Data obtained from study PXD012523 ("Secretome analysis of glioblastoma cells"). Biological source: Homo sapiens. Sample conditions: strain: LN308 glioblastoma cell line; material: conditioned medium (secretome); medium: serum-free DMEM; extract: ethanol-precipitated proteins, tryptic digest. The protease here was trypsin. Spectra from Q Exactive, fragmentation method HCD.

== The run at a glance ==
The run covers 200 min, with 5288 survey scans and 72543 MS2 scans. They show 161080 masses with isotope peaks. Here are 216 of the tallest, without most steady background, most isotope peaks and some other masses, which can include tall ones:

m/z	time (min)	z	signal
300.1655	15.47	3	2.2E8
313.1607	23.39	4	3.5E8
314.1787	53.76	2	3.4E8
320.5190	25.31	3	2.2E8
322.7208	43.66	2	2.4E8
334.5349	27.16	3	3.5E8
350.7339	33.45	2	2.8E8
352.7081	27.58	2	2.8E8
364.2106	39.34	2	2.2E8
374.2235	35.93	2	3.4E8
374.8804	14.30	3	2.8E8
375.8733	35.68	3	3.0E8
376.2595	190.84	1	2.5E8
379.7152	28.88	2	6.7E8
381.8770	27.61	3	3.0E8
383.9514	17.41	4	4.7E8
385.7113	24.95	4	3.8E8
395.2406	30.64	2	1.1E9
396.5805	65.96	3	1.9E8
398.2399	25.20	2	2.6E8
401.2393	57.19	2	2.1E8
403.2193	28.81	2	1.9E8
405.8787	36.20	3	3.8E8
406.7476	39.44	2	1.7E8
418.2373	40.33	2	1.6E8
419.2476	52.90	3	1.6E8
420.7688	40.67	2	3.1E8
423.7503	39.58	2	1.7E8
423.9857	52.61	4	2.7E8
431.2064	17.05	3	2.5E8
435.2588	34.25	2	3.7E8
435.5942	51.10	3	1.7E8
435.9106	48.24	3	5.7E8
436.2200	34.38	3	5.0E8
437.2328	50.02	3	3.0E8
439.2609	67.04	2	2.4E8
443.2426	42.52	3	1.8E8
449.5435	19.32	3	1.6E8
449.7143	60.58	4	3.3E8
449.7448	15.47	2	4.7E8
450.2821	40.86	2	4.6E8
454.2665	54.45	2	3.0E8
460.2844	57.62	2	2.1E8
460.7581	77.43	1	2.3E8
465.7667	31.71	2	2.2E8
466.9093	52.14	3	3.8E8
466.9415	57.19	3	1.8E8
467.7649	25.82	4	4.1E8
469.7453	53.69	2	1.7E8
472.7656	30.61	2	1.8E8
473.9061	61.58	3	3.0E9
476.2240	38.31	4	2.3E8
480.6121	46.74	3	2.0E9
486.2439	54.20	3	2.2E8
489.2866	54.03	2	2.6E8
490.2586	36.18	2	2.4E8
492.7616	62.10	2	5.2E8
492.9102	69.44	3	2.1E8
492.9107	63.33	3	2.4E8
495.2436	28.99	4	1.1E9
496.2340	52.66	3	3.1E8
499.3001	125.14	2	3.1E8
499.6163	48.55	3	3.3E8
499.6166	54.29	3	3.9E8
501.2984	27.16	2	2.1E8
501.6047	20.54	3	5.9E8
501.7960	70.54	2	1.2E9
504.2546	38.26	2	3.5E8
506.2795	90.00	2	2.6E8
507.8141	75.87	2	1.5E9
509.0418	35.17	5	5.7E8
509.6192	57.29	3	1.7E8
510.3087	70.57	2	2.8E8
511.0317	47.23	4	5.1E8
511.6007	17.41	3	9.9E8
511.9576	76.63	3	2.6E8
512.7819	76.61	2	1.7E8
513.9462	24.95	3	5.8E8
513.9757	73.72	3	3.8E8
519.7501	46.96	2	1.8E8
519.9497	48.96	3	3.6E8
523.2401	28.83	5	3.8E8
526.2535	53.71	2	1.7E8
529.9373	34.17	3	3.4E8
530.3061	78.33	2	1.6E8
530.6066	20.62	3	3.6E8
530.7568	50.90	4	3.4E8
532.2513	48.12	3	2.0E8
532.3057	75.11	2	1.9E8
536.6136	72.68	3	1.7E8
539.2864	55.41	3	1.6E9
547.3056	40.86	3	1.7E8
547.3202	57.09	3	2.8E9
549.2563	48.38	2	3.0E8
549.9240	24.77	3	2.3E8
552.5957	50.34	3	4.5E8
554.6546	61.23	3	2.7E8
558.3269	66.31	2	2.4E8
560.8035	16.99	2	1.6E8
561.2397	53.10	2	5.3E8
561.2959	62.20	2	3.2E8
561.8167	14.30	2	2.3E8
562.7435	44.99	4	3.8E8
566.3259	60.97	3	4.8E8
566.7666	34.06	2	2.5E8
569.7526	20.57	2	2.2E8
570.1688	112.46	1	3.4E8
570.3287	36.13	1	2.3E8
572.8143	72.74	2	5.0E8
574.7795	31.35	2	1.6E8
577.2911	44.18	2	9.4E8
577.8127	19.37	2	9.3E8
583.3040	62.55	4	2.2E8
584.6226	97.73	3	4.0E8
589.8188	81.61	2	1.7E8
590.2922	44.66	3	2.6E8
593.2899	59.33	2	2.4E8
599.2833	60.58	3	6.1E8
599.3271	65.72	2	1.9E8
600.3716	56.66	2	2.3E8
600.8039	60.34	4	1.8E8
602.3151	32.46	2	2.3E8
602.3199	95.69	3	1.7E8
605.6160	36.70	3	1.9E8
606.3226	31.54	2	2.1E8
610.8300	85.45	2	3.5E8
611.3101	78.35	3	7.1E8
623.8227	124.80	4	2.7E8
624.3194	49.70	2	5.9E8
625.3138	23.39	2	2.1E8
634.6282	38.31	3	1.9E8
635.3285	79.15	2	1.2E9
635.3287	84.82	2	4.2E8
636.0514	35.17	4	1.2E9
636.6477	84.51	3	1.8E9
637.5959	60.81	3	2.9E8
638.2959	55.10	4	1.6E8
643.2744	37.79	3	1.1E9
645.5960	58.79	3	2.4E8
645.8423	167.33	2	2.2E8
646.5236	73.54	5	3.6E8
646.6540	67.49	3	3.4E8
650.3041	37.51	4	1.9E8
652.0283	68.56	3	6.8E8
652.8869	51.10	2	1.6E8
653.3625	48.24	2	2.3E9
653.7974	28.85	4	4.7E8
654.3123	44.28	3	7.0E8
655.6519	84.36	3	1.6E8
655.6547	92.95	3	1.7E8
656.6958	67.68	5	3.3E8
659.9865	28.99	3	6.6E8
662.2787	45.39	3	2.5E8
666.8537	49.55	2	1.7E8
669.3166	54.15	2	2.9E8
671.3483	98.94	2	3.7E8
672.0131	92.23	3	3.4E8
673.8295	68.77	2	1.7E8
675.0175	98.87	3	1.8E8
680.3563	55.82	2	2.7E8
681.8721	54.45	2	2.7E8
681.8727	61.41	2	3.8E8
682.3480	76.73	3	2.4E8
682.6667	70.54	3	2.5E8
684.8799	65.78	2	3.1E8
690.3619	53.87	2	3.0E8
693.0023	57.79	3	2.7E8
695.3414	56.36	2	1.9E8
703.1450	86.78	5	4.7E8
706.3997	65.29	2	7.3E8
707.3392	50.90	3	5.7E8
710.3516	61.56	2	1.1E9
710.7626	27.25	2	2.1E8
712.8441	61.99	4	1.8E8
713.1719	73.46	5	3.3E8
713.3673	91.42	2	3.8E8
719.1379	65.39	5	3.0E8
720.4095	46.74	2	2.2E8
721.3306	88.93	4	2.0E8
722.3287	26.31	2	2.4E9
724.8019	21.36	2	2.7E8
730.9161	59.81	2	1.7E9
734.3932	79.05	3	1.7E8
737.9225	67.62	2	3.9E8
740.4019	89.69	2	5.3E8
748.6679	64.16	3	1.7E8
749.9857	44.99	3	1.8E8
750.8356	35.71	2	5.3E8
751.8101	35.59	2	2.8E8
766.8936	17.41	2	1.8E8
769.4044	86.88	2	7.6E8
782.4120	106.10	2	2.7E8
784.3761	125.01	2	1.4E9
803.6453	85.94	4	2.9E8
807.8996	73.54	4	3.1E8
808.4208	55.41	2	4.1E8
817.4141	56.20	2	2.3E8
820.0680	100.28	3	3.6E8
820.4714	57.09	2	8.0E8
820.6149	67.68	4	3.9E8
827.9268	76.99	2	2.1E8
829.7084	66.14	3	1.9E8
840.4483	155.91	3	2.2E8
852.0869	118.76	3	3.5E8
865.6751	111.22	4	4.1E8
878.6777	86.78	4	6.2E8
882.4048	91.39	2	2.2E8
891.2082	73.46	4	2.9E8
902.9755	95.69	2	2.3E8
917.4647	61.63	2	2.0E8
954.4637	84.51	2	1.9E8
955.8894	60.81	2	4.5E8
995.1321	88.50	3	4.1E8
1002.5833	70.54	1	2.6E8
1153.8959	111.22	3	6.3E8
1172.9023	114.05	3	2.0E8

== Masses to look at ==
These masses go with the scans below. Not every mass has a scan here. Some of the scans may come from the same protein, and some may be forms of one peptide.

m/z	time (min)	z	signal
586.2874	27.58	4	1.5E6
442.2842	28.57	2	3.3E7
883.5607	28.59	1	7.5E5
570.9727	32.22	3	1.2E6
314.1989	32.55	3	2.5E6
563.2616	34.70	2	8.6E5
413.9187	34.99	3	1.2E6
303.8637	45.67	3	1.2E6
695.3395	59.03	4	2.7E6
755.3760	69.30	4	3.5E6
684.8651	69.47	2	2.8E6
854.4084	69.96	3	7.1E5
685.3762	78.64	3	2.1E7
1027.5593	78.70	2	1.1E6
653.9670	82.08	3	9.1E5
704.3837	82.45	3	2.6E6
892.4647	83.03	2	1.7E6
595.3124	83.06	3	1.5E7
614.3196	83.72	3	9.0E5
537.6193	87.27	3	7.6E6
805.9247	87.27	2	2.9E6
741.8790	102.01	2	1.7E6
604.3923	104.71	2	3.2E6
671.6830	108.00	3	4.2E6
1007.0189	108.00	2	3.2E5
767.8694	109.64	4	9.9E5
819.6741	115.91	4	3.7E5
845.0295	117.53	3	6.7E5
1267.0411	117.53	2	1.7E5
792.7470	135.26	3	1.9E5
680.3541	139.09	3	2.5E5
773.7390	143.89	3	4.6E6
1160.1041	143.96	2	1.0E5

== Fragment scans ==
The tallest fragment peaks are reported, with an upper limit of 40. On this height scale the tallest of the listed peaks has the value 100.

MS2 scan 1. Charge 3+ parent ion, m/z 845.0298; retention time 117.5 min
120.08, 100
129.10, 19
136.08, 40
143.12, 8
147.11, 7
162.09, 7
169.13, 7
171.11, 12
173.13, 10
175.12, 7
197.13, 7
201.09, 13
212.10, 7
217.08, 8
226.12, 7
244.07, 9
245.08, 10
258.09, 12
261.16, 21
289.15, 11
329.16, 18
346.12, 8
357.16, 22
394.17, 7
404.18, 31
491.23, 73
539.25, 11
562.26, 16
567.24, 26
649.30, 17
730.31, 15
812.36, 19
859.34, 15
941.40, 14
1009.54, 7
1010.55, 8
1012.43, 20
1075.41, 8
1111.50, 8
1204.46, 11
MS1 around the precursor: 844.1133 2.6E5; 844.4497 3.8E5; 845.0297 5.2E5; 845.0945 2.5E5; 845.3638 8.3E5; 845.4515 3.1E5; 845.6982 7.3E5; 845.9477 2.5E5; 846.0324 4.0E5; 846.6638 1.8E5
Assignment: [Delta:H(2)C(2)]-VYDYYETDEFAVAEYSAPC[Carbamidomethyl]SK
Estimated confidence: good
Fragment annotation: 120.08 [imm(F)], 129.10 [y1-H2O], 136.08 [imm(Y)], 143.12 [int. AV-CO], 147.11 [y1], 171.11 [int. AV], 201.09 [int. AE], 217.08 [int. TD], 245.08 [int. DE], 258.09 [int. PC[Carbamidomethyl]], 261.16 [a2], 289.15 [b2], 346.12 [int. ETD], 394.17 [y3], 404.18 [b3], 491.23 [y4], 539.25 [a4], 562.26 [y5], 567.24 [b4], 649.30 [y6], 730.31 [b5], 812.36 [y7], 859.34 [b6], 941.40 [y8], 1012.43 [y9], 1075.41 [b8], 1111.50 [y10], 1204.46 [b9]

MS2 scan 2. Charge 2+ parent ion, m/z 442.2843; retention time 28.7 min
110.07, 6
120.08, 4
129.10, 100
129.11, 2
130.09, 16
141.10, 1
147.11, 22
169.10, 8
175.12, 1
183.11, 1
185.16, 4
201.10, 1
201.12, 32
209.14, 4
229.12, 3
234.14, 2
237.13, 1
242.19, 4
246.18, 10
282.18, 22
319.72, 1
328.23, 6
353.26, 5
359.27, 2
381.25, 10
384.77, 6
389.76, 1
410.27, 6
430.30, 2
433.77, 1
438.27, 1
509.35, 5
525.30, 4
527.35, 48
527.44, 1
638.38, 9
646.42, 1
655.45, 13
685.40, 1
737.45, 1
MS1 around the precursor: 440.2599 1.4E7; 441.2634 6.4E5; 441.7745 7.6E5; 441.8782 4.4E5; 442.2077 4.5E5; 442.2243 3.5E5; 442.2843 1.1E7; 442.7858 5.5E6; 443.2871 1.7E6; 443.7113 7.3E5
Assignment: DLKPAIVK
Estimated confidence: firm
Fragment annotation: 129.10 [y1-H2O], 130.09 [y1-NH3], 141.10 [int. PA-CO], 147.11 [y1], 169.10 [int. PA], 201.12 [a2], 229.12 [b2], 242.19 [int. LK], 246.18 [y2], 282.18 [int. PAI], 319.72 [y6-NH3²⁺], 328.23 [y6²⁺], 359.27 [y3], 381.25 [int. PAIV], 384.77 [y7²⁺], 410.27 [int. LKPA], 430.30 [y4], 433.77 [precursor-NH3²⁺], 525.30 [b5], 527.35 [y5], 638.38 [b6], 655.45 [y6], 737.45 [b7]

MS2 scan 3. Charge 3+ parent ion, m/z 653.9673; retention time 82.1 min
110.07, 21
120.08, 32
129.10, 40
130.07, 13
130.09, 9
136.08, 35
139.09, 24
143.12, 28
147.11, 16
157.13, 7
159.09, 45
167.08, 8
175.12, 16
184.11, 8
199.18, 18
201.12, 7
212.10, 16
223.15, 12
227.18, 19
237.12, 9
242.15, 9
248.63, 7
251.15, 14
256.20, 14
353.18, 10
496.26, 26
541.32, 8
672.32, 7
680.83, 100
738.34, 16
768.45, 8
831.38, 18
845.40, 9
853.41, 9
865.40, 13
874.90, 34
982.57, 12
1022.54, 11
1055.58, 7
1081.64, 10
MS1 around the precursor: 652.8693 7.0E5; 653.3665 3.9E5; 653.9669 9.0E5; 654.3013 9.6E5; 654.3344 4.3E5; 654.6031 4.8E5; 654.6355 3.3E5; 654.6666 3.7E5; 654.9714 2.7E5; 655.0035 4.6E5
Assignment: [Carbamidomethyl]-GPSWDPFRDWYPHSR
Estimated confidence: tentative
Fragment annotation: 110.07 [imm(H)], 120.08 [imm(F)], 136.08 [imm(Y)], 159.09 [imm(W)], 175.12 [y1], 184.11 [a2], 212.10 [b2], 248.63 [y4²⁺], 496.26 [y4], 672.32 [y10-NH3²⁺], 680.83 [y10²⁺], 738.34 [y11²⁺], 831.38 [y12²⁺], 845.40 [y6], 865.40 [int. PFRDWY], 874.90 [y13²⁺]

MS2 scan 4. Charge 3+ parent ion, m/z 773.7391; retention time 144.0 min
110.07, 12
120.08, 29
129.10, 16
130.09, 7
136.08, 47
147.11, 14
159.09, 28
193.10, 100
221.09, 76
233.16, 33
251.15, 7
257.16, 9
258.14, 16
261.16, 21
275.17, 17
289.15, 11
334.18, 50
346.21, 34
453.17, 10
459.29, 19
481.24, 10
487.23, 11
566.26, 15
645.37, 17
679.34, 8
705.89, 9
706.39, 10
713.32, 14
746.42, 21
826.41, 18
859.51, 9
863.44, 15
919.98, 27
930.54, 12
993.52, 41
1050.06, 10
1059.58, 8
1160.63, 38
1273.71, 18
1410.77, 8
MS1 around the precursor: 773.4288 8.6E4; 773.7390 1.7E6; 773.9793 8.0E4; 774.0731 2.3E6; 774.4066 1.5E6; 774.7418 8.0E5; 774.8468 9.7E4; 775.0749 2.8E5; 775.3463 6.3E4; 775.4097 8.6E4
Assignment: GYIFIDEAHITEALTWLAQK
Estimated confidence: firm
Fragment annotation: 110.07 [imm(H)], 120.08 [imm(F)], 129.10 [y1-H2O], 130.09 [y1-NH3], 136.08 [imm(Y)], 147.11 [y1], 159.09 [imm(W)], 193.10 [a2], 221.09 [b2], 233.16 [int. IF-CO], 251.15 [int. HI], 257.16 [y2-H2O], 258.14 [y2-NH3], 261.16 [int. IF], 275.17 [y2], 334.18 [b3], 346.21 [y3], 453.17 [int. DEAH], 459.29 [y4], 481.24 [b4], 645.37 [y5], 705.89 [y12²⁺], 706.39 [y12²⁺ M+1], 746.42 [y6], 859.51 [y7], 863.44 [y15²⁺], 919.98 [y16²⁺], 930.54 [y8], 993.52 [y17²⁺], 1050.06 [y18²⁺], 1059.58 [y9], 1160.63 [y10], 1273.71 [y11], 1410.77 [y12]

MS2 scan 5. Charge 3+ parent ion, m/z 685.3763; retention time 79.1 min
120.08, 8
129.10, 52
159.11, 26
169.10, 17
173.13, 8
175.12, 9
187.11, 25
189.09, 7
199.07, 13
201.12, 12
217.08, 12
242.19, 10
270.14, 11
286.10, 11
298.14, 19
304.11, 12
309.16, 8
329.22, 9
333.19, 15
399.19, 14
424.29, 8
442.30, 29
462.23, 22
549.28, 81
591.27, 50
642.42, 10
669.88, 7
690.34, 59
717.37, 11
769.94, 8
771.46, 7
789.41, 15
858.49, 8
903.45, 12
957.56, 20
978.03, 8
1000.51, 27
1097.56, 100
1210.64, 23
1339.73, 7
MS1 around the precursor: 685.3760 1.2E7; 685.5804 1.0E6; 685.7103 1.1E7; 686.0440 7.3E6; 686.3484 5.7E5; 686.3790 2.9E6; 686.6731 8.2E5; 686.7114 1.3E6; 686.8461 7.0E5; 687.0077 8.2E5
Assignment: VSESLSLKLPPNVVEESAR
Estimated confidence: firm
Fragment annotation: 159.11 [a2], 169.10 [b2-H2O], 173.13 [int. SL-CO], 175.12 [y1], 187.11 [b2], 189.09 [int. SE-CO], 199.07 [int. SE-H2O], 201.12 [int. SL], 217.08 [int. SE], 242.19 [int. LK], 286.10 [int. SES-H2O], 298.14 [b3-H2O], 304.11 [int. SES], 309.16 [int. PPN], 329.22 [int. SLK], 333.19 [y3], 442.30 [int. LSLK], 462.23 [y4], 549.28 [y10²⁺], 591.27 [y5], 669.88 [y12²⁺], 690.34 [y6], 769.94 [y14²⁺], 789.41 [y7], 903.45 [y8], 957.56 [b9], 978.03 [y18²⁺], 1000.51 [y9], 1097.56 [y10], 1210.64 [y11]

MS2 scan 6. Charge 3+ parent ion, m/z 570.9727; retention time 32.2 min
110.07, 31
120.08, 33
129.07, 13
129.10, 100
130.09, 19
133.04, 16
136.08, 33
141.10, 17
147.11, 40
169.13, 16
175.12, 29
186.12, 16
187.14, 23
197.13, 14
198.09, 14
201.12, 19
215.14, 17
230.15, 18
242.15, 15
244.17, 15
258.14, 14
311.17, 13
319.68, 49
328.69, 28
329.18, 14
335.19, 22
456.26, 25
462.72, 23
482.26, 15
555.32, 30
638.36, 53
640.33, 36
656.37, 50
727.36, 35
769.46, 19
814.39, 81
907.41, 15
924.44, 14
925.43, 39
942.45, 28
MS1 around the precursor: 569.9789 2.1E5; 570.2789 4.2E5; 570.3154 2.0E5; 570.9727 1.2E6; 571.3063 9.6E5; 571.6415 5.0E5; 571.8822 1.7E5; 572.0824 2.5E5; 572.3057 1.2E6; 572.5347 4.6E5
Assignment: [Carbamidomethyl]-KAAQVTIQSSGTFSTK
Estimated confidence: fair
Other possibilities: K[Carbamidomethyl]AAQVTIQSSGTFSTK - speculative
The site of the modification is ambiguous.
Fragment annotation, taking the likeliest candidate: 120.08 [b2-H2O²⁺], 129.10 [y1-H2O], 130.09 [y1-NH3], 147.11 [y1], 186.12 [b1], 187.14 [int. TI-CO], 197.13 [int. TI-H2O], 201.12 [int. VT], 215.14 [int. TI], 230.15 [y2-H2O], 242.15 [int. IQ], 311.17 [b3-NH3], 319.68 [b6-H2O²⁺], 328.69 [b6²⁺], 335.19 [y3], 456.26 [b4], 462.72 [y9-H2O²⁺], 482.26 [y4], 555.32 [b5], 638.36 [b6-H2O], 640.33 [y6], 656.37 [b6], 727.36 [y7], 769.46 [b7], 814.39 [y8], 924.44 [y9-H2O], 925.43 [y9-NH3], 942.45 [y9]

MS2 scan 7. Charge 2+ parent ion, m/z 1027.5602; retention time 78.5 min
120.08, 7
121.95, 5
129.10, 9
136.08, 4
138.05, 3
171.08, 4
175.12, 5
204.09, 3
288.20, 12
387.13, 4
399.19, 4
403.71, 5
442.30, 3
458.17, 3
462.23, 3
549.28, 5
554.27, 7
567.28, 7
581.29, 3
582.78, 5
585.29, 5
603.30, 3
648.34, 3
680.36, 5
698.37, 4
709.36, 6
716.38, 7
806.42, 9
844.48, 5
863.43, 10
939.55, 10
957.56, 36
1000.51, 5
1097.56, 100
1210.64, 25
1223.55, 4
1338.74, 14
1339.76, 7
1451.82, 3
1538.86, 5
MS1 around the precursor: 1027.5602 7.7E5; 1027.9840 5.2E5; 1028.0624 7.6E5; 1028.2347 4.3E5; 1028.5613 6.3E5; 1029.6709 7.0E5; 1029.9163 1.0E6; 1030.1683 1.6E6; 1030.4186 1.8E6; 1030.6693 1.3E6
The same neutral mass as scan 5, at another charge. Shared peaks include that scan's b9, y1, y4, y9, y10, y10²⁺ and y11.
Assignment: VSESLSLKLPPNVVEESAR
Estimated confidence: good
Fragment annotation: 175.12 [y1], 442.30 [int. LSLK], 462.23 [y4], 549.28 [y10²⁺], 585.29 [b6-H2O], 603.30 [b6], 698.37 [b7-H2O], 716.38 [b7], 844.48 [b8], 939.55 [b9-H2O], 957.56 [b9], 1000.51 [y9], 1097.56 [y10], 1210.64 [y11], 1338.74 [y12], 1451.82 [y13], 1538.86 [y14]

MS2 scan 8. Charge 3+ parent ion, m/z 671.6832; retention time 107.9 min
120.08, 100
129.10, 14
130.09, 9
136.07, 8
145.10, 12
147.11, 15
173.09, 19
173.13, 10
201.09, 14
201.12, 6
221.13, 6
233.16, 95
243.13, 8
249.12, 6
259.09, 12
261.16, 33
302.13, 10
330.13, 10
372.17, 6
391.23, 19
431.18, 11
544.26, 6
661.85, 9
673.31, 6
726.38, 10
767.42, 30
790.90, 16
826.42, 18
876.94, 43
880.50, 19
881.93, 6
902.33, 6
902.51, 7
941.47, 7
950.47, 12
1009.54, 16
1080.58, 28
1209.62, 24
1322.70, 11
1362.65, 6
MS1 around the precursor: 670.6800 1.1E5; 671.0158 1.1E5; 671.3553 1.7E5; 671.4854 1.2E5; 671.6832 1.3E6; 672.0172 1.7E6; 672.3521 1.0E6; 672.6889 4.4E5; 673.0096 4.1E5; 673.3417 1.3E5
Assignment: IFTAEELEAEIGRYPFK
Estimated confidence: firm
Fragment annotation: 120.08 [imm(F)], 129.10 [y1-H2O], 130.09 [y1-NH3], 136.07 [imm(Y)], 145.10 [int. TA-CO], 147.11 [y1], 173.09 [int. TA], 201.09 [int. AE], 221.13 [int. FT-CO], 233.16 [a2], 243.13 [int. EL], 249.12 [int. FT], 259.09 [int. EE], 261.16 [b2], 302.13 [int. TAE], 330.13 [int. AEE], 372.17 [int. EEL], 391.23 [y3], 431.18 [int. TAEE], 661.85 [y11²⁺], 726.38 [y12²⁺], 767.42 [y6], 790.90 [y13²⁺], 826.42 [y14²⁺], 876.94 [y15²⁺], 880.50 [y7], 941.47 [y16-H2O²⁺], 950.47 [y16²⁺], 1009.54 [y8], 1080.58 [y9], 1209.62 [y10], 1322.70 [y11]

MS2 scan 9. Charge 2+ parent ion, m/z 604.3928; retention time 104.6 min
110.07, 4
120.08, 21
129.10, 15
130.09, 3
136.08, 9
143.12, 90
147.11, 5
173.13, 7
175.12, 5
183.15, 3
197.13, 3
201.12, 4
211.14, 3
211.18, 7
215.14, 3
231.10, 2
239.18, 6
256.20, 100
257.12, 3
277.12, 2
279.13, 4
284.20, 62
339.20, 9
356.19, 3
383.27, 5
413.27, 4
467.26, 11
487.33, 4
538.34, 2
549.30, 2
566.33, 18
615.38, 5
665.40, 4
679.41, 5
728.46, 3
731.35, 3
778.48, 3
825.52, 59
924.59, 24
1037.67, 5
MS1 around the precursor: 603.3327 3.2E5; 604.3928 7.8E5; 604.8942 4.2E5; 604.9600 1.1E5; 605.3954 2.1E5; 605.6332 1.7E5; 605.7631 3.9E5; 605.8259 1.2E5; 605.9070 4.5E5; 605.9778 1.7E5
Assignment: [Carbamidomethyl]-ILVPIQQVLK
Estimated confidence: good
Fragment annotation: 129.10 [y1-H2O], 130.09 [y1-NH3], 143.12 [a1], 147.11 [y1], 183.15 [int. PI-CO], 197.13 [int. VP], 211.14 [int. PI], 256.20 [a2], 257.12 [int. QQ], 284.20 [b2], 339.20 [int. PIQ], 356.19 [int. QQV], 383.27 [b3], 413.27 [y7²⁺], 467.26 [int. PIQQ], 487.33 [y4], 566.33 [int. PIQQV], 615.38 [y5], 679.41 [int. PIQQVL], 728.46 [y6], 825.52 [y7], 924.59 [y8], 1037.67 [y9]

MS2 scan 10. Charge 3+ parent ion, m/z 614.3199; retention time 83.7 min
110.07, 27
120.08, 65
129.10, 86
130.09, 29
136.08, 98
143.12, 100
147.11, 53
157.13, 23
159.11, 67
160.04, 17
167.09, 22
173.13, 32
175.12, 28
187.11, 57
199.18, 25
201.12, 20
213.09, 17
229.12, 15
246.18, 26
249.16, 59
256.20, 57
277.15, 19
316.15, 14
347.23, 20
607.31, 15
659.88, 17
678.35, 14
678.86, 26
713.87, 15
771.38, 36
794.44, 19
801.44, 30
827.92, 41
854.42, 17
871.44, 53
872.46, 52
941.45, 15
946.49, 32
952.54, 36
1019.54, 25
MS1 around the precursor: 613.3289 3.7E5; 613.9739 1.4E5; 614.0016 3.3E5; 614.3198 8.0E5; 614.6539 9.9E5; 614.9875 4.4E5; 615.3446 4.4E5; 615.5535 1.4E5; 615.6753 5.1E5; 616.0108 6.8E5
Assignment: VSLDVNH[Carbamidomethyl]FAPDELTVK
Estimated confidence: good
Fragment annotation: 110.07 [imm(H)], 120.08 [imm(F)], 129.10 [y1-H2O], 130.09 [y1-NH3], 147.11 [y1], 159.11 [a2], 173.13 [int. SL-CO], 187.11 [b2], 201.12 [int. SL], 213.09 [int. PD], 229.12 [int. LD], 246.18 [y2], 316.15 [int. SLD], 347.23 [y3], 607.31 [y10²⁺], 713.87 [y12²⁺], 771.38 [y13²⁺], 801.44 [y7], 827.92 [y14²⁺], 871.44 [y15²⁺], 1019.54 [y9]

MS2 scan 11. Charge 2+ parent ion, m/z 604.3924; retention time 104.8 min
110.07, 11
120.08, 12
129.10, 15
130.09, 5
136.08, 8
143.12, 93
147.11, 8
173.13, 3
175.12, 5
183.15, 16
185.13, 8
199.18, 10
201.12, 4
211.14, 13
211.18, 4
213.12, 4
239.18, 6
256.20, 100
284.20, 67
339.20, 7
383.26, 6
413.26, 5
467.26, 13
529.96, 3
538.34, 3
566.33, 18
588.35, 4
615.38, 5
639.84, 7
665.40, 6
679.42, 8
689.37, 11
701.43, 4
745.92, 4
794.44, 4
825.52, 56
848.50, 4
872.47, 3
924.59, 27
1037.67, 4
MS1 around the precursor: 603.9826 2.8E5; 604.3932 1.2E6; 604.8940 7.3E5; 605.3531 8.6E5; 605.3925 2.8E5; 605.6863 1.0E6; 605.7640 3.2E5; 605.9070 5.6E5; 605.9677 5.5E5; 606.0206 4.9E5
The same precursor as scan 9 and at about the same time. The peaks in common include scan 9's b2, b3, y1, y5, y7, y7²⁺, y8 and y9.
Assignment: [Carbamidomethyl]-ILVPIQQVLK
Estimated confidence: good
Fragment annotation: 129.10 [y1-H2O], 130.09 [y1-NH3], 143.12 [a1], 147.11 [y1], 183.15 [int. PI-CO], 211.14 [int. PI], 256.20 [a2], 284.20 [b2], 339.20 [int. PIQ], 383.26 [b3], 413.26 [y7²⁺], 467.26 [int. PIQQ], 566.33 [int. PIQQV], 615.38 [y5], 679.42 [int. PIQQVL], 825.52 [y7], 924.59 [y8], 1037.67 [y9]

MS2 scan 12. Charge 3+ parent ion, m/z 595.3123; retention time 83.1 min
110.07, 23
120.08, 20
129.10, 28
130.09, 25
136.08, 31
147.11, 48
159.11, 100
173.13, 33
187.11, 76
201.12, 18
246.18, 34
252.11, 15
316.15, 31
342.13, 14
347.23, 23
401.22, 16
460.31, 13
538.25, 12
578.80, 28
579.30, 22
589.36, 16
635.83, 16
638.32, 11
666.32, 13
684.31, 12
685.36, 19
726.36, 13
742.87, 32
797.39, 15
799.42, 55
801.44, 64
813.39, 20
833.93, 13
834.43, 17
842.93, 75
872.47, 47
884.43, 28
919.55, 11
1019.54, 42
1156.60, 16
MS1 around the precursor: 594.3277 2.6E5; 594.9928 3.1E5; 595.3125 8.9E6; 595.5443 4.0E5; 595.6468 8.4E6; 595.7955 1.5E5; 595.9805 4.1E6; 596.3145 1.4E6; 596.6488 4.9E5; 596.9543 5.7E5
Relative to scan 10, this peptide measures about 57.02 Da lighter. Shared peaks include scan 10's b2, y1, y2, y3, y7 and y9. Shifted by that mass, divided by the ion's charge: that scan's y10²⁺ to 578.80, y12²⁺ to 685.36, y13²⁺ to 742.87, y14²⁺ to 799.42, y15²⁺ to 842.93.
Assignment: VSLDVNHFAPDELTVK
Estimated confidence: firm
Fragment annotation: 110.07 [imm(H)], 120.08 [imm(F)], 129.10 [y1-H2O], 130.09 [y1-NH3], 147.11 [y1], 159.11 [a2], 173.13 [int. SL-CO], 187.11 [b2], 201.12 [int. SL], 246.18 [y2], 252.11 [int. NH], 316.15 [int. SLD], 342.13 [int. PDE], 347.23 [y3], 401.22 [y7²⁺], 460.31 [y4], 578.80 [y10²⁺], 589.36 [y5], 635.83 [y11²⁺], 685.36 [y12²⁺], 742.87 [y13²⁺], 799.42 [y14²⁺], 801.44 [y7], 833.93 [y15-H2O²⁺], 834.43 [y15-H2O²⁺ M+1], 842.93 [y15²⁺], 872.47 [y8], 1019.54 [y9], 1156.60 [y10]

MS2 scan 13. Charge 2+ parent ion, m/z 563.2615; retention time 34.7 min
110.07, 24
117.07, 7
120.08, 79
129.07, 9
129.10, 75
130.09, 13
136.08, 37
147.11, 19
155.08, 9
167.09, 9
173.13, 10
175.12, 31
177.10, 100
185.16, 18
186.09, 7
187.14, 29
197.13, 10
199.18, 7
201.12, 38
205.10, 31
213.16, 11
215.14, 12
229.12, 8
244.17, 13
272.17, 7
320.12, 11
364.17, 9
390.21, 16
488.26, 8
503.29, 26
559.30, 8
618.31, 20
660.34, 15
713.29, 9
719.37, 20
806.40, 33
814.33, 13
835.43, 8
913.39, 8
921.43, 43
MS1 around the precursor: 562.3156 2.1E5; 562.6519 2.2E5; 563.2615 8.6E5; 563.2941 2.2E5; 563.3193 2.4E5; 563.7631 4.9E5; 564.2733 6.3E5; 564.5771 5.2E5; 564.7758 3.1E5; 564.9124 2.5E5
Assignment: GFDSTDLSQR
Estimated confidence: firm
Fragment annotation: 120.08 [imm(F)], 173.13 [int. LS-CO], 175.12 [y1], 177.10 [a2], 201.12 [int. LS], 205.10 [b2], 229.12 [int. DL], 320.12 [b3], 390.21 [y3], 503.29 [y4], 618.31 [y5], 719.37 [y6], 806.40 [y7], 921.43 [y8]

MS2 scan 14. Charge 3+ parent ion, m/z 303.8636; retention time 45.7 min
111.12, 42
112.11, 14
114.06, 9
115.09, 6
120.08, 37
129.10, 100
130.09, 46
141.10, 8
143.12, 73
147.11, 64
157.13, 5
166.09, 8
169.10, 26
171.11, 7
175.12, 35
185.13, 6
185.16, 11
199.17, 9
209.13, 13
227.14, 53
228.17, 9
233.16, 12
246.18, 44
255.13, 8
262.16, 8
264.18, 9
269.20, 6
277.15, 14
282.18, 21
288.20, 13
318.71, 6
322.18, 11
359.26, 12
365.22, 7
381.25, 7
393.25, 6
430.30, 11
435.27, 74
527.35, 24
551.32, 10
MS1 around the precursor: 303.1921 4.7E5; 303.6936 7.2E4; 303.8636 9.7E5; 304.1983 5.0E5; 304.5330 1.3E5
Against scan 2, the neutral mass is about 26.01 Da heavier. The peaks in common include scan 2's y1, y2, y3, y4 and y5. Shifted by that mass: that scan's b2 to 255.13, b5 to 551.32.
Assignment: [Delta:H(2)C(2)]-DLKPAIVK
Estimated confidence: fair
Fragment annotation: 114.06 [a1], 129.10 [y1-H2O], 130.09 [y1-NH3], 147.11 [y1], 227.14 [a2], 228.17 [y2-H2O], 246.18 [y2], 255.13 [b2], 264.18 [y5²⁺], 282.18 [int. PAI], 359.26 [y3], 365.22 [b3-H2O], 381.25 [int. PAIV], 430.30 [y4], 527.35 [y5], 551.32 [b5]

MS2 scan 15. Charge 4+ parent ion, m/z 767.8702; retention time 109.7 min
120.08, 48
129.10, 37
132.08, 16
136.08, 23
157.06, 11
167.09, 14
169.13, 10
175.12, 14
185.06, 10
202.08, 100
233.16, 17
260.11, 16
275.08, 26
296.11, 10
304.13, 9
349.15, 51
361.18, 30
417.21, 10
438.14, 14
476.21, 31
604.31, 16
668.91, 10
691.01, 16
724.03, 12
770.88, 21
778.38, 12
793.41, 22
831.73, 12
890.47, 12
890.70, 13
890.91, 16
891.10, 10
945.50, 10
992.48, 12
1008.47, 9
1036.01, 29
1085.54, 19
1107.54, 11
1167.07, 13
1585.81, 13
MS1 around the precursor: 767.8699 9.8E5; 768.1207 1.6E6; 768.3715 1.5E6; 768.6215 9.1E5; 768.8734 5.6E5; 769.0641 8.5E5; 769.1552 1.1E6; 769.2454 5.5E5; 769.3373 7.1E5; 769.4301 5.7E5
Assignment: not identified

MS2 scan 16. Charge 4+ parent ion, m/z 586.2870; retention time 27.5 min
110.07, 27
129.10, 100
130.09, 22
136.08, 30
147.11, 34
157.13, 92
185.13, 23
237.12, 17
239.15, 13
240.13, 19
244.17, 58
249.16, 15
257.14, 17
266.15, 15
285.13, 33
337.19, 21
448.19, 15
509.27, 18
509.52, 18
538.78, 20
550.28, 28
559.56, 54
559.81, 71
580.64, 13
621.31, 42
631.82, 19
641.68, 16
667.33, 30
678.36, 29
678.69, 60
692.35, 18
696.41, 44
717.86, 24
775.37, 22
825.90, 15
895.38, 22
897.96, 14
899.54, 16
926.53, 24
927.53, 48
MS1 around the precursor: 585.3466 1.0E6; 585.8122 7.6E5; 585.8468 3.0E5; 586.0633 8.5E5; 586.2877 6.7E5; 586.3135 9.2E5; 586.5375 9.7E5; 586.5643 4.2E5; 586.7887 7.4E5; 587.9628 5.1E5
Assignment: HFPPAAATDTAADAH[Carbamidomethyl]DPARPGAK
Estimated confidence: fair
Fragment annotation: 110.07 [imm(H)], 129.10 [y1-H2O], 130.09 [y1-NH3], 147.11 [y1], 240.13 [int. PAA], 257.14 [a2], 266.15 [int. PPA], 285.13 [b2], 337.19 [int. PPAA], 509.27 [int. PPAAAT], 538.78 [y10²⁺], 550.28 [b5], 621.31 [b6], 631.82 [y12²⁺], 667.33 [y13²⁺], 692.35 [b7], 696.41 [y7], 717.86 [y14²⁺], 775.37 [y15²⁺], 825.90 [y16²⁺]

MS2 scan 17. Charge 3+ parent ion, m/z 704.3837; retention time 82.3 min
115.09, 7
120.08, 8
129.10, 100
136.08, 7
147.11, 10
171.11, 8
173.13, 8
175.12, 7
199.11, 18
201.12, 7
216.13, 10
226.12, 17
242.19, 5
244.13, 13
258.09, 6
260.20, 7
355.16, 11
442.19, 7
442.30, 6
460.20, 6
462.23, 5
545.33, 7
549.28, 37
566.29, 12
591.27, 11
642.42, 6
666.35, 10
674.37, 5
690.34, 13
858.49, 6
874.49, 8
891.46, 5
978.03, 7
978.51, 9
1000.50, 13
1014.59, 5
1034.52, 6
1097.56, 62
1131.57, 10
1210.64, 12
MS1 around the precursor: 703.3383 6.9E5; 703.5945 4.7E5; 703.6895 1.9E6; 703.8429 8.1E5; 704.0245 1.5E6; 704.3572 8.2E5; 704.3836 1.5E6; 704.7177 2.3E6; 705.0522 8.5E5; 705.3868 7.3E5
Compared with scan 5, this peptide measures about 57.02 Da heavier. The peaks in common include scan 5's y4, y5, y6, y9, y10, y10²⁺, y11 and y18²⁺. Shifted by that mass: scan 5's b2 to 244.13, b9 to 1014.59.
Assignment: [Carbamidomethyl]-VSESLSLKLPPNVVEESAR
Estimated confidence: good
Fragment annotation: 129.10 [a1], 173.13 [int. SL-CO], 175.12 [y1], 201.12 [int. SL], 216.13 [a2], 226.12 [b2-H2O], 242.19 [int. LK], 244.13 [b2], 355.16 [b3-H2O], 442.19 [b4-H2O], 442.30 [int. LSLK], 460.20 [b4], 462.23 [y4], 549.28 [y10²⁺], 591.27 [y5], 690.34 [y6], 978.03 [y18²⁺], 1000.50 [y9], 1014.59 [b9], 1097.56 [y10], 1210.64 [y11]

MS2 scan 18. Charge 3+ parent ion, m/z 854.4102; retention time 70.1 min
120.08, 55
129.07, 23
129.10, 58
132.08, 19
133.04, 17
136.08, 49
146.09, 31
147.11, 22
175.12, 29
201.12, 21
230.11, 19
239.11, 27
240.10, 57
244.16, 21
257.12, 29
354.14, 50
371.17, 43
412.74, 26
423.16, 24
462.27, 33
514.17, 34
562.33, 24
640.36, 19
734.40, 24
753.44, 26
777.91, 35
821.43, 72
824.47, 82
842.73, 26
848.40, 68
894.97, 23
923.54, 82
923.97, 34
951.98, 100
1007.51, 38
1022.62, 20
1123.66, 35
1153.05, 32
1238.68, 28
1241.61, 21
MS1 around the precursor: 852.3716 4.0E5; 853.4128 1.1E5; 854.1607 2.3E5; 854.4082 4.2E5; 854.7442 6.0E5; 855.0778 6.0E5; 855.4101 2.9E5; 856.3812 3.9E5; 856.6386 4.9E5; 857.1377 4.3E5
Assignment: QQNC[Carbamidomethyl]QGGFSSTQDTVVALH[Carbamidomethyl]ALSR
Estimated confidence: fair
Fragment annotation: 120.08 [imm(F)], 133.04 [imm(C(cam))], 175.12 [y1], 201.12 [int. TV], 230.11 [int. TQ], 239.11 [b2-H2O], 240.10 [b2-NH3], 257.12 [b2], 354.14 [b3-NH3], 371.17 [b3], 412.74 [y7²⁺], 462.27 [y8²⁺], 514.17 [b4-NH3], 562.33 [y10²⁺], 640.36 [y5], 734.40 [y13²⁺], 753.44 [y6], 777.91 [y14²⁺], 821.43 [y15²⁺], 824.47 [y7], 848.40 [precursor-H2O³⁺], 894.97 [y16²⁺], 923.54 [y8], 951.98 [y18²⁺], 1007.51 [y19-NH3²⁺], 1123.66 [y10], 1153.05 [y21²⁺], 1238.68 [y11]

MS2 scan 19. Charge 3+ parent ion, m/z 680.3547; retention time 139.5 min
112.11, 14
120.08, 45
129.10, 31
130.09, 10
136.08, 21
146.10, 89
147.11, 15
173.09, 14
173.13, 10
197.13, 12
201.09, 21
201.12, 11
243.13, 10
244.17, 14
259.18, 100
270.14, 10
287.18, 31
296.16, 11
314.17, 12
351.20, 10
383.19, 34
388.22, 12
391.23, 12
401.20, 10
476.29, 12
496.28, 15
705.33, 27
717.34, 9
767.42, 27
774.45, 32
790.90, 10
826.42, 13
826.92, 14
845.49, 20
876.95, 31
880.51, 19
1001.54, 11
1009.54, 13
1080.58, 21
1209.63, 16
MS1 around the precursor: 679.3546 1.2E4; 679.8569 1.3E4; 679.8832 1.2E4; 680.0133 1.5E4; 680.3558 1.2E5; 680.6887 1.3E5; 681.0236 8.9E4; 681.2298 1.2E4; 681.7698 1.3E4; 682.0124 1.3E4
Relative to scan 8, this peptide measures about 26.01 Da heavier. The peaks in common include scan 8's y6, y7, y8, y9, y10, y13²⁺, y14²⁺ and y15²⁺. Moved by the same mass: that scan's b2 to 287.18.
Assignment: [Delta:H(2)C(2)]-IFTAEELEAEIGRYPFK
Estimated confidence: good
Fragment annotation: 112.11 [a1], 120.08 [imm(F)], 129.10 [y1-H2O], 130.09 [y1-NH3], 136.08 [imm(Y)], 147.11 [y1], 173.09 [int. TA], 201.09 [int. AE], 243.13 [int. EL], 259.18 [a2], 287.18 [b2], 296.16 [int. LEA-H2O], 314.17 [int. LEA], 388.22 [b3], 391.23 [y3], 717.34 [b6], 767.42 [y6], 790.90 [y13²⁺], 826.42 [y14²⁺], 826.92 [y14²⁺ M+1], 876.95 [y15²⁺], 880.51 [y7], 1009.54 [y8], 1080.58 [y9], 1209.63 [y10]

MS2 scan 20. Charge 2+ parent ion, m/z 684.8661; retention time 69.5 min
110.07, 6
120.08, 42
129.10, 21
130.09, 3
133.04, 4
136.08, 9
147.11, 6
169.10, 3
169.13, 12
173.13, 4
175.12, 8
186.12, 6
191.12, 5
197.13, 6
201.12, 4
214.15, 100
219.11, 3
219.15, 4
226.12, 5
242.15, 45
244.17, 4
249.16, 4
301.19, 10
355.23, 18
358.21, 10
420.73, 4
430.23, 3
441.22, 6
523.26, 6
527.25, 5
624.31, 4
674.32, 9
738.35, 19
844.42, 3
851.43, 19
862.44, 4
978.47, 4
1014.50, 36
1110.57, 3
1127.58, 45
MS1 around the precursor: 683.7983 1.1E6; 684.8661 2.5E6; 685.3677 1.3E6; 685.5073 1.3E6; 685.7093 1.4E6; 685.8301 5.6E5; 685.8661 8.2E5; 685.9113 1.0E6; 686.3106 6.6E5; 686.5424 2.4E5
Assignment: [Carbamidomethyl]-AILYLNTGYQR
Estimated confidence: fair
Fragment annotation: 136.08 [imm(Y)], 175.12 [y1], 214.15 [a2], 242.15 [b2], 355.23 [b3], 523.26 [y4], 624.31 [y5], 738.35 [y6], 851.43 [y7], 1014.50 [y8], 1110.57 [y9-NH3], 1127.58 [y9]

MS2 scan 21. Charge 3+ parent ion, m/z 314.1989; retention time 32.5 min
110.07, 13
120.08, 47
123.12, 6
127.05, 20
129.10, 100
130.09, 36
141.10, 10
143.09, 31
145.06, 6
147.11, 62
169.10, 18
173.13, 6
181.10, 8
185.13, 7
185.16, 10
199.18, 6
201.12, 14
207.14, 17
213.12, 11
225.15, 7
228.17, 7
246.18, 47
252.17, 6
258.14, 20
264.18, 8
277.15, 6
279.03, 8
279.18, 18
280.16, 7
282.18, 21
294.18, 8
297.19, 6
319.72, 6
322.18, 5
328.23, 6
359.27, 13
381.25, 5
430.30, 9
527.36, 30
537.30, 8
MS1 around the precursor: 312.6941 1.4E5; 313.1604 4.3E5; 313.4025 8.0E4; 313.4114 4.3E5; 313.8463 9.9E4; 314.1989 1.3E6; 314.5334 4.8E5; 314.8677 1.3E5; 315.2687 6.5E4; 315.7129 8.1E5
Compared with scan 2, this peptide measures about 57.02 Da heavier. The peaks in common include scan 2's y1, y2, y3, y4, y5 and y6²⁺.
Assignment: [Carbamidomethyl]-DLKPAIVK
Estimated confidence: fair
Fragment annotation: 129.10 [y1-H2O], 130.09 [y1-NH3], 145.06 [a1], 147.11 [y1], 228.17 [y2-H2O], 246.18 [y2], 258.14 [a2], 264.18 [y5²⁺], 282.18 [int. PAI], 297.19 [int. KPA], 319.72 [y6-NH3²⁺], 328.23 [y6²⁺], 359.27 [y3], 381.25 [int. PAIV], 430.30 [y4], 527.36 [y5]

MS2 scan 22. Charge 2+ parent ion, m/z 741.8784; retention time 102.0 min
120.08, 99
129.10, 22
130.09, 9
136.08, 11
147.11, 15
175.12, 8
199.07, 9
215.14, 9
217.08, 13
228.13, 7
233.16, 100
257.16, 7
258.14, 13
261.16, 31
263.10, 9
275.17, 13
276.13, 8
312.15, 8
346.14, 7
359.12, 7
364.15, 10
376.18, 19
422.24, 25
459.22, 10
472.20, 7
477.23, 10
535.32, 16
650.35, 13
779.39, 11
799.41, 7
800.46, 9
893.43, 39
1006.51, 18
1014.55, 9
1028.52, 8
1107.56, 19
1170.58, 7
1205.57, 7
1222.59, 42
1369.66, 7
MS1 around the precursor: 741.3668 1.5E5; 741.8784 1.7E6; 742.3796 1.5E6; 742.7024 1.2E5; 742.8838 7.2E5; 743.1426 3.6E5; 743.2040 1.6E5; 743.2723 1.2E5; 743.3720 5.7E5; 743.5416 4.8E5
Assignment: LFDTLNEDLFQK
Estimated confidence: firm
Fragment annotation: 120.08 [imm(F)], 129.10 [y1-H2O], 130.09 [y1-NH3], 147.11 [y1], 199.07 [int. DT-H2O], 215.14 [int. TL], 217.08 [int. DT], 228.13 [int. LN], 233.16 [a2], 257.16 [y2-H2O], 258.14 [y2-NH3], 261.16 [b2], 263.10 [int. FD], 275.17 [y2], 276.13 [int. FQ], 346.14 [int. FDT-H2O], 359.12 [int. NED], 364.15 [int. FDT], 376.18 [b3], 422.24 [y3], 459.22 [b4-H2O], 472.20 [int. LNED], 477.23 [b4], 535.32 [y4], 650.35 [y5], 779.39 [y6], 893.43 [y7], 1006.51 [y8], 1107.56 [y9], 1205.57 [y10-NH3], 1222.59 [y10], 1369.66 [y11]

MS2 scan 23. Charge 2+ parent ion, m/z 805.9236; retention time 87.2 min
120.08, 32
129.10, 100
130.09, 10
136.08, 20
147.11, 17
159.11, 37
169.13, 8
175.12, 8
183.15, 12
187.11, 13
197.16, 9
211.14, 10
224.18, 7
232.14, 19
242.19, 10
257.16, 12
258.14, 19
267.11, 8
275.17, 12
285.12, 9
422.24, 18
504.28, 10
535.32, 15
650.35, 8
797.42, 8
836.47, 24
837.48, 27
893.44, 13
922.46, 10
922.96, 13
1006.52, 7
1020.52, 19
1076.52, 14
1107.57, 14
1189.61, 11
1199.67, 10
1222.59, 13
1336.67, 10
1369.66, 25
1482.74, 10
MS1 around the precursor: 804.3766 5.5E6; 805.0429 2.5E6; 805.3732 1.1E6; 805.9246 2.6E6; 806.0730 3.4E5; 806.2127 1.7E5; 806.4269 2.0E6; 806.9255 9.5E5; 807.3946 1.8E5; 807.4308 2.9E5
Compared with scan 22, the neutral mass is about 128.09 Da heavier. Recurring here: scan 22's y3, y4, y5, y7, y8, y9, y10 and y11. Shifted by that mass: that scan's b3 to 504.28 (b4 here).
Assignment: KLFDTLNEDLFQK
Estimated confidence: firm
Fragment annotation: 120.08 [imm(F)], 129.10 [y1-H2O], 130.09 [y1-NH3], 147.11 [y1], 224.18 [b2-H2O], 242.19 [b2], 257.16 [y2-H2O], 258.14 [y2-NH3], 275.17 [y2], 422.24 [y3], 504.28 [b4], 535.32 [y4], 650.35 [y5], 893.44 [y7], 1006.52 [y8], 1076.52 [b9], 1107.57 [y9], 1189.61 [b10], 1222.59 [y10], 1336.67 [b11], 1369.66 [y11], 1482.74 [y12]

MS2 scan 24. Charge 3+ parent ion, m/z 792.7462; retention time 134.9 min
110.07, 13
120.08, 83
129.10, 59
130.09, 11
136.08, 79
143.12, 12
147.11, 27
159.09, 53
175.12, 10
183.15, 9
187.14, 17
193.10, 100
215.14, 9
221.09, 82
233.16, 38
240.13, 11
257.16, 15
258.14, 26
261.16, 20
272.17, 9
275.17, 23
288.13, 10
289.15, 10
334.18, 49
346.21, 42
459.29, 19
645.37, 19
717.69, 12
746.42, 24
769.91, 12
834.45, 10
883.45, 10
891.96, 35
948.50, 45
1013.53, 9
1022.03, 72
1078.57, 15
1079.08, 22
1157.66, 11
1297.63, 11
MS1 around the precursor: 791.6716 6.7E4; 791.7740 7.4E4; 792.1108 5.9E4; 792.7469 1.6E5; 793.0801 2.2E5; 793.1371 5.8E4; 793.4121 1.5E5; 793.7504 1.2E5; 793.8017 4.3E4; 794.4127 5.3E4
Relative to scan 4, this peptide measures about 57.02 Da heavier. Recurring here: that scan's b2, b3, y1, y2, y3, y4, y5 and y6. Moved by the same mass, divided by the ion's charge: that scan's y15²⁺ to 891.96, y16²⁺ to 948.50, y17²⁺ to 1022.03, y18²⁺ to 1078.57.
Assignment: GYIFIDEAH[Carbamidomethyl]ITEALTWLAQK
Estimated confidence: tentative
Other possibilities: GYIFIDEAHITE[Carbamidomethyl]ALTWLAQK - speculative
The site of the modification is ambiguous.
Fragment annotation, taking the likeliest candidate: 110.07 [imm(H)], 120.08 [imm(F)], 129.10 [y1-H2O], 130.09 [y1-NH3], 136.08 [imm(Y)], 147.11 [y1], 159.09 [imm(W)], 187.14 [int. IT-CO], 193.10 [a2], 215.14 [int. IT], 221.09 [b2], 233.16 [int. IF-CO], 257.16 [y2-H2O], 258.14 [y2-NH3], 261.16 [int. IF], 275.17 [y2], 288.13 [int. TW], 334.18 [b3], 346.21 [y3], 459.29 [y4], 645.37 [y5], 746.42 [y6], 769.91 [y13²⁺], 834.45 [y14²⁺], 883.45 [y15-NH3²⁺], 891.96 [y15²⁺], 948.50 [y16²⁺], 1013.53 [y17-NH3²⁺], 1022.03 [y17²⁺], 1078.57 [y18²⁺], 1079.08 [y18²⁺ M+1]

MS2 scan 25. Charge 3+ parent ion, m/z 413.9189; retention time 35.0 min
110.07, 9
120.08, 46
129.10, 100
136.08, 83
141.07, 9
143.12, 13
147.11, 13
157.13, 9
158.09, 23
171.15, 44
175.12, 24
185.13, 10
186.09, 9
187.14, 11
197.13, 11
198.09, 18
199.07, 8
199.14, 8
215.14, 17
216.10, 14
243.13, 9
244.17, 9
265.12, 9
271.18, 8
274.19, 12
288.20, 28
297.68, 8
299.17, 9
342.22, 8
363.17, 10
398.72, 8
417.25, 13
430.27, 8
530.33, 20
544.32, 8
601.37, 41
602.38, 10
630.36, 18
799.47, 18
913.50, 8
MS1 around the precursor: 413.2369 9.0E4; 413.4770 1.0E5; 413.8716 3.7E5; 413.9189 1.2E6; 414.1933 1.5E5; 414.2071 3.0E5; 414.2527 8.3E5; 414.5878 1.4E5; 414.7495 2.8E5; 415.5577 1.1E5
Assignment: VVKNPTALELR
Estimated confidence: firm
Fragment annotation: 158.09 [y1-NH3], 171.15 [a2], 175.12 [y1], 199.14 [b2], 271.18 [y2-NH3], 288.20 [y2], 342.22 [int. VKN], 417.25 [y3], 530.33 [y4], 601.37 [y5], 799.47 [y7], 913.50 [y8]

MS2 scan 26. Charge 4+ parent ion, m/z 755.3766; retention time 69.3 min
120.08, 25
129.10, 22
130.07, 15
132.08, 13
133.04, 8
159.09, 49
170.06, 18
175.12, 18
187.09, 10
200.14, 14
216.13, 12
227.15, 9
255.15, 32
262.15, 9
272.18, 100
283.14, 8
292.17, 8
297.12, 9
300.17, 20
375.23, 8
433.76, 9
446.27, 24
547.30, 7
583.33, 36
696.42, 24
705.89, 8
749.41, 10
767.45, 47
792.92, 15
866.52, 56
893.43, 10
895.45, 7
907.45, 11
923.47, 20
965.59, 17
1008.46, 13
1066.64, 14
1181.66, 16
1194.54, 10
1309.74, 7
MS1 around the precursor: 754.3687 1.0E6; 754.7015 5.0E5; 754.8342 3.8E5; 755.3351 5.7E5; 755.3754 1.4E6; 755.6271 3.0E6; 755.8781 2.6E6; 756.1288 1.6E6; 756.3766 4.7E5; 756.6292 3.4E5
Assignment: WISKQQNC[Carbamidomethyl]QGGFSSTQDTVVALHALSR
Estimated confidence: firm
Fragment annotation: 120.08 [imm(F)], 133.04 [imm(C(cam))], 159.09 [imm(W)], 175.12 [y1], 216.13 [int. SK], 262.15 [y2], 272.18 [a2], 292.17 [y5²⁺], 300.17 [b2], 375.23 [y3], 433.76 [y8²⁺], 446.27 [y4], 583.33 [y5], 696.42 [y6], 705.89 [y13²⁺], 749.41 [y14²⁺], 767.45 [y7], 792.92 [y15²⁺], 866.52 [y8], 923.47 [y18²⁺], 965.59 [y9], 1066.64 [y10], 1181.66 [y11]

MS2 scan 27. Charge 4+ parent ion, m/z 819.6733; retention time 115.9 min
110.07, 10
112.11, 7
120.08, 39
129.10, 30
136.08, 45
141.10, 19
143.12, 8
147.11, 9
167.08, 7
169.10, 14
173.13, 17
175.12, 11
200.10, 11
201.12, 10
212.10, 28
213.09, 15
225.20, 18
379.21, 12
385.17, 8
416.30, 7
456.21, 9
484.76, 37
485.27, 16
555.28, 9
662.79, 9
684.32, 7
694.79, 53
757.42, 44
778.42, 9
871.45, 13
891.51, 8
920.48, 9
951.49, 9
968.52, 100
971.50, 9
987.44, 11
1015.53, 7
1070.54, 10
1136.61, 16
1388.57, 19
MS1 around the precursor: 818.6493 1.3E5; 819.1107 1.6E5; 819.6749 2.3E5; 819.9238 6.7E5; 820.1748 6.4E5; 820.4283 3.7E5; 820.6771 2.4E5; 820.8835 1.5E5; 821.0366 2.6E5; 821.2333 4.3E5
Assignment: APSAEVEMTAYVILAH[Carbamidomethyl]VTAQPAPNPEDLKR
Estimated confidence: speculative
Fragment annotation: 110.07 [imm(H)], 136.08 [imm(Y)], 141.10 [a2], 169.10 [b2], 173.13 [int. VT-CO], 175.12 [y1], 200.10 [int. AQ], 201.12 [int. VT], 212.10 [int. PN], 379.21 [y6²⁺], 385.17 [int. PSAE], 416.30 [y3], 456.21 [b5], 484.76 [y8²⁺], 555.28 [b6], 684.32 [b7], 757.42 [y6], 920.48 [b17²⁺], 951.49 [y8-NH3], 968.52 [y8], 987.44 [b10], 1070.54 [b20²⁺], 1136.61 [y10]

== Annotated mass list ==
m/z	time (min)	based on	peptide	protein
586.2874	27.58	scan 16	HFPPAAATDTAADAH[Carbamidomethyl]DPARPGAK (uncertain)	A2M of Bos taurus, a contaminant, if the peptide is right
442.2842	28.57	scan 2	DLKPAIVK	A2M of Bos taurus (or a close relative), a contaminant
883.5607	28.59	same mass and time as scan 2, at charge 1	DLKPAIVK	A2M of Bos taurus (or a close relative), a contaminant
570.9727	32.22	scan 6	[Carbamidomethyl]-KAAQVTIQSSGTFSTK (site uncertain)	A2M of Bos taurus, a contaminant
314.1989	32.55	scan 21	[Carbamidomethyl]-DLKPAIVK (uncertain)	A2M of Bos taurus (or a close relative), a contaminant, if the peptide is right
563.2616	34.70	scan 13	GFDSTDLSQR	FREM1
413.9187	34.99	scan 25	VVKNPTALELR	FREM1
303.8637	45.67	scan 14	[Delta:H(2)C(2)]-DLKPAIVK (uncertain)	A2M of Bos taurus (or a close relative), a contaminant, if the peptide is right
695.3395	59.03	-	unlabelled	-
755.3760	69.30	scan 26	WISKQQNC[Carbamidomethyl]QGGFSSTQDTVVALHALSR	A2M of Bos taurus, a contaminant
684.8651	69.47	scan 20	[Carbamidomethyl]-AILYLNTGYQR (uncertain)	A2M of Bos taurus, a contaminant, if the peptide is right
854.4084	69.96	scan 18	QQNC[Carbamidomethyl]QGGFSSTQDTVVALH[Carbamidomethyl]ALSR (uncertain)	A2M of Bos taurus, a contaminant, if the peptide is right
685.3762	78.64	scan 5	VSESLSLKLPPNVVEESAR	A2M of Bos taurus, a contaminant
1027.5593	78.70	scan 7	VSESLSLKLPPNVVEESAR	A2M of Bos taurus, a contaminant
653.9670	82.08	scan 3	[Carbamidomethyl]-GPSWDPFRDWYPHSR (uncertain)	HSPB1, if the peptide is right
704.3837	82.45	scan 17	[Carbamidomethyl]-VSESLSLKLPPNVVEESAR	A2M of Bos taurus, a contaminant
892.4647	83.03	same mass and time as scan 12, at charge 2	VSLDVNHFAPDELTVK	HSPB1
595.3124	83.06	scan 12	VSLDVNHFAPDELTVK	HSPB1
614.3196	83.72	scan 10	VSLDVNH[Carbamidomethyl]FAPDELTVK	HSPB1
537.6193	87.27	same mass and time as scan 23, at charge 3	KLFDTLNEDLFQK	HSPA13
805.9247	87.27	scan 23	KLFDTLNEDLFQK	HSPA13
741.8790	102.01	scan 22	LFDTLNEDLFQK	HSPA13
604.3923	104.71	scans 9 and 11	[Carbamidomethyl]-ILVPIQQVLK	HSPA13
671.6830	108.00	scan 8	IFTAEELEAEIGRYPFK	HSPA13
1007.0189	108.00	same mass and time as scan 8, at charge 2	IFTAEELEAEIGRYPFK	HSPA13
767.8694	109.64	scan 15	unlabelled	-
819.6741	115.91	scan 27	APSAEVEMTAYVILAH[Carbamidomethyl]VTAQPAPNPEDLKR (only a guess)	A2M of Bos taurus, a contaminant, if the peptide is right
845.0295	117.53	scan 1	[Delta:H(2)C(2)]-VYDYYETDEFAVAEYSAPC[Carbamidomethyl]SK	A2M of Bos taurus, a contaminant
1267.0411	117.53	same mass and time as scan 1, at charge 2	[Delta:H(2)C(2)]-VYDYYETDEFAVAEYSAPC[Carbamidomethyl]SK	A2M of Bos taurus, a contaminant
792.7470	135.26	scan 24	GYIFIDEAH[Carbamidomethyl]ITEALTWLAQK (uncertain)	A2M of Bos taurus, a contaminant, if the peptide is right
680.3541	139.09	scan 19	[Delta:H(2)C(2)]-IFTAEELEAEIGRYPFK	HSPA13
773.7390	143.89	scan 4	GYIFIDEAHITEALTWLAQK	A2M of Bos taurus, a contaminant
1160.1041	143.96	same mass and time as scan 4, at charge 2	GYIFIDEAHITEALTWLAQK	A2M of Bos taurus, a contaminant

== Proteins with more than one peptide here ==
- Scans 1, 2, 4, 5, 6, 7, 17 and 26: 6 peptides of Alpha-2-macroglobulin (A2M, Q7SIH1, Bos taurus), a common contaminant. These scans cover residues 964-982, 1091-1110, 1274-1300, 1311-1326 and 1477-1505 of its 1510 residues. 1 of the peptides could also come from a close relative. Scans 14, 16, 18, 20, 21, 24 and 27 may belong here too.
- Scans 8, 9, 11, 19, 22 and 23: 4 peptides of Heat shock 70 kDa protein 13 (HSPA13, P48723). These scans cover residues 106-122 and 368-390 of its 471 residues.
- Scans 13 and 25: 2 peptides of FRAS1-related extracellular matrix protein 1 (FREM1, Q5H8C1). These scans cover residues 709-719 and 1913-1922 of its 2179 residues.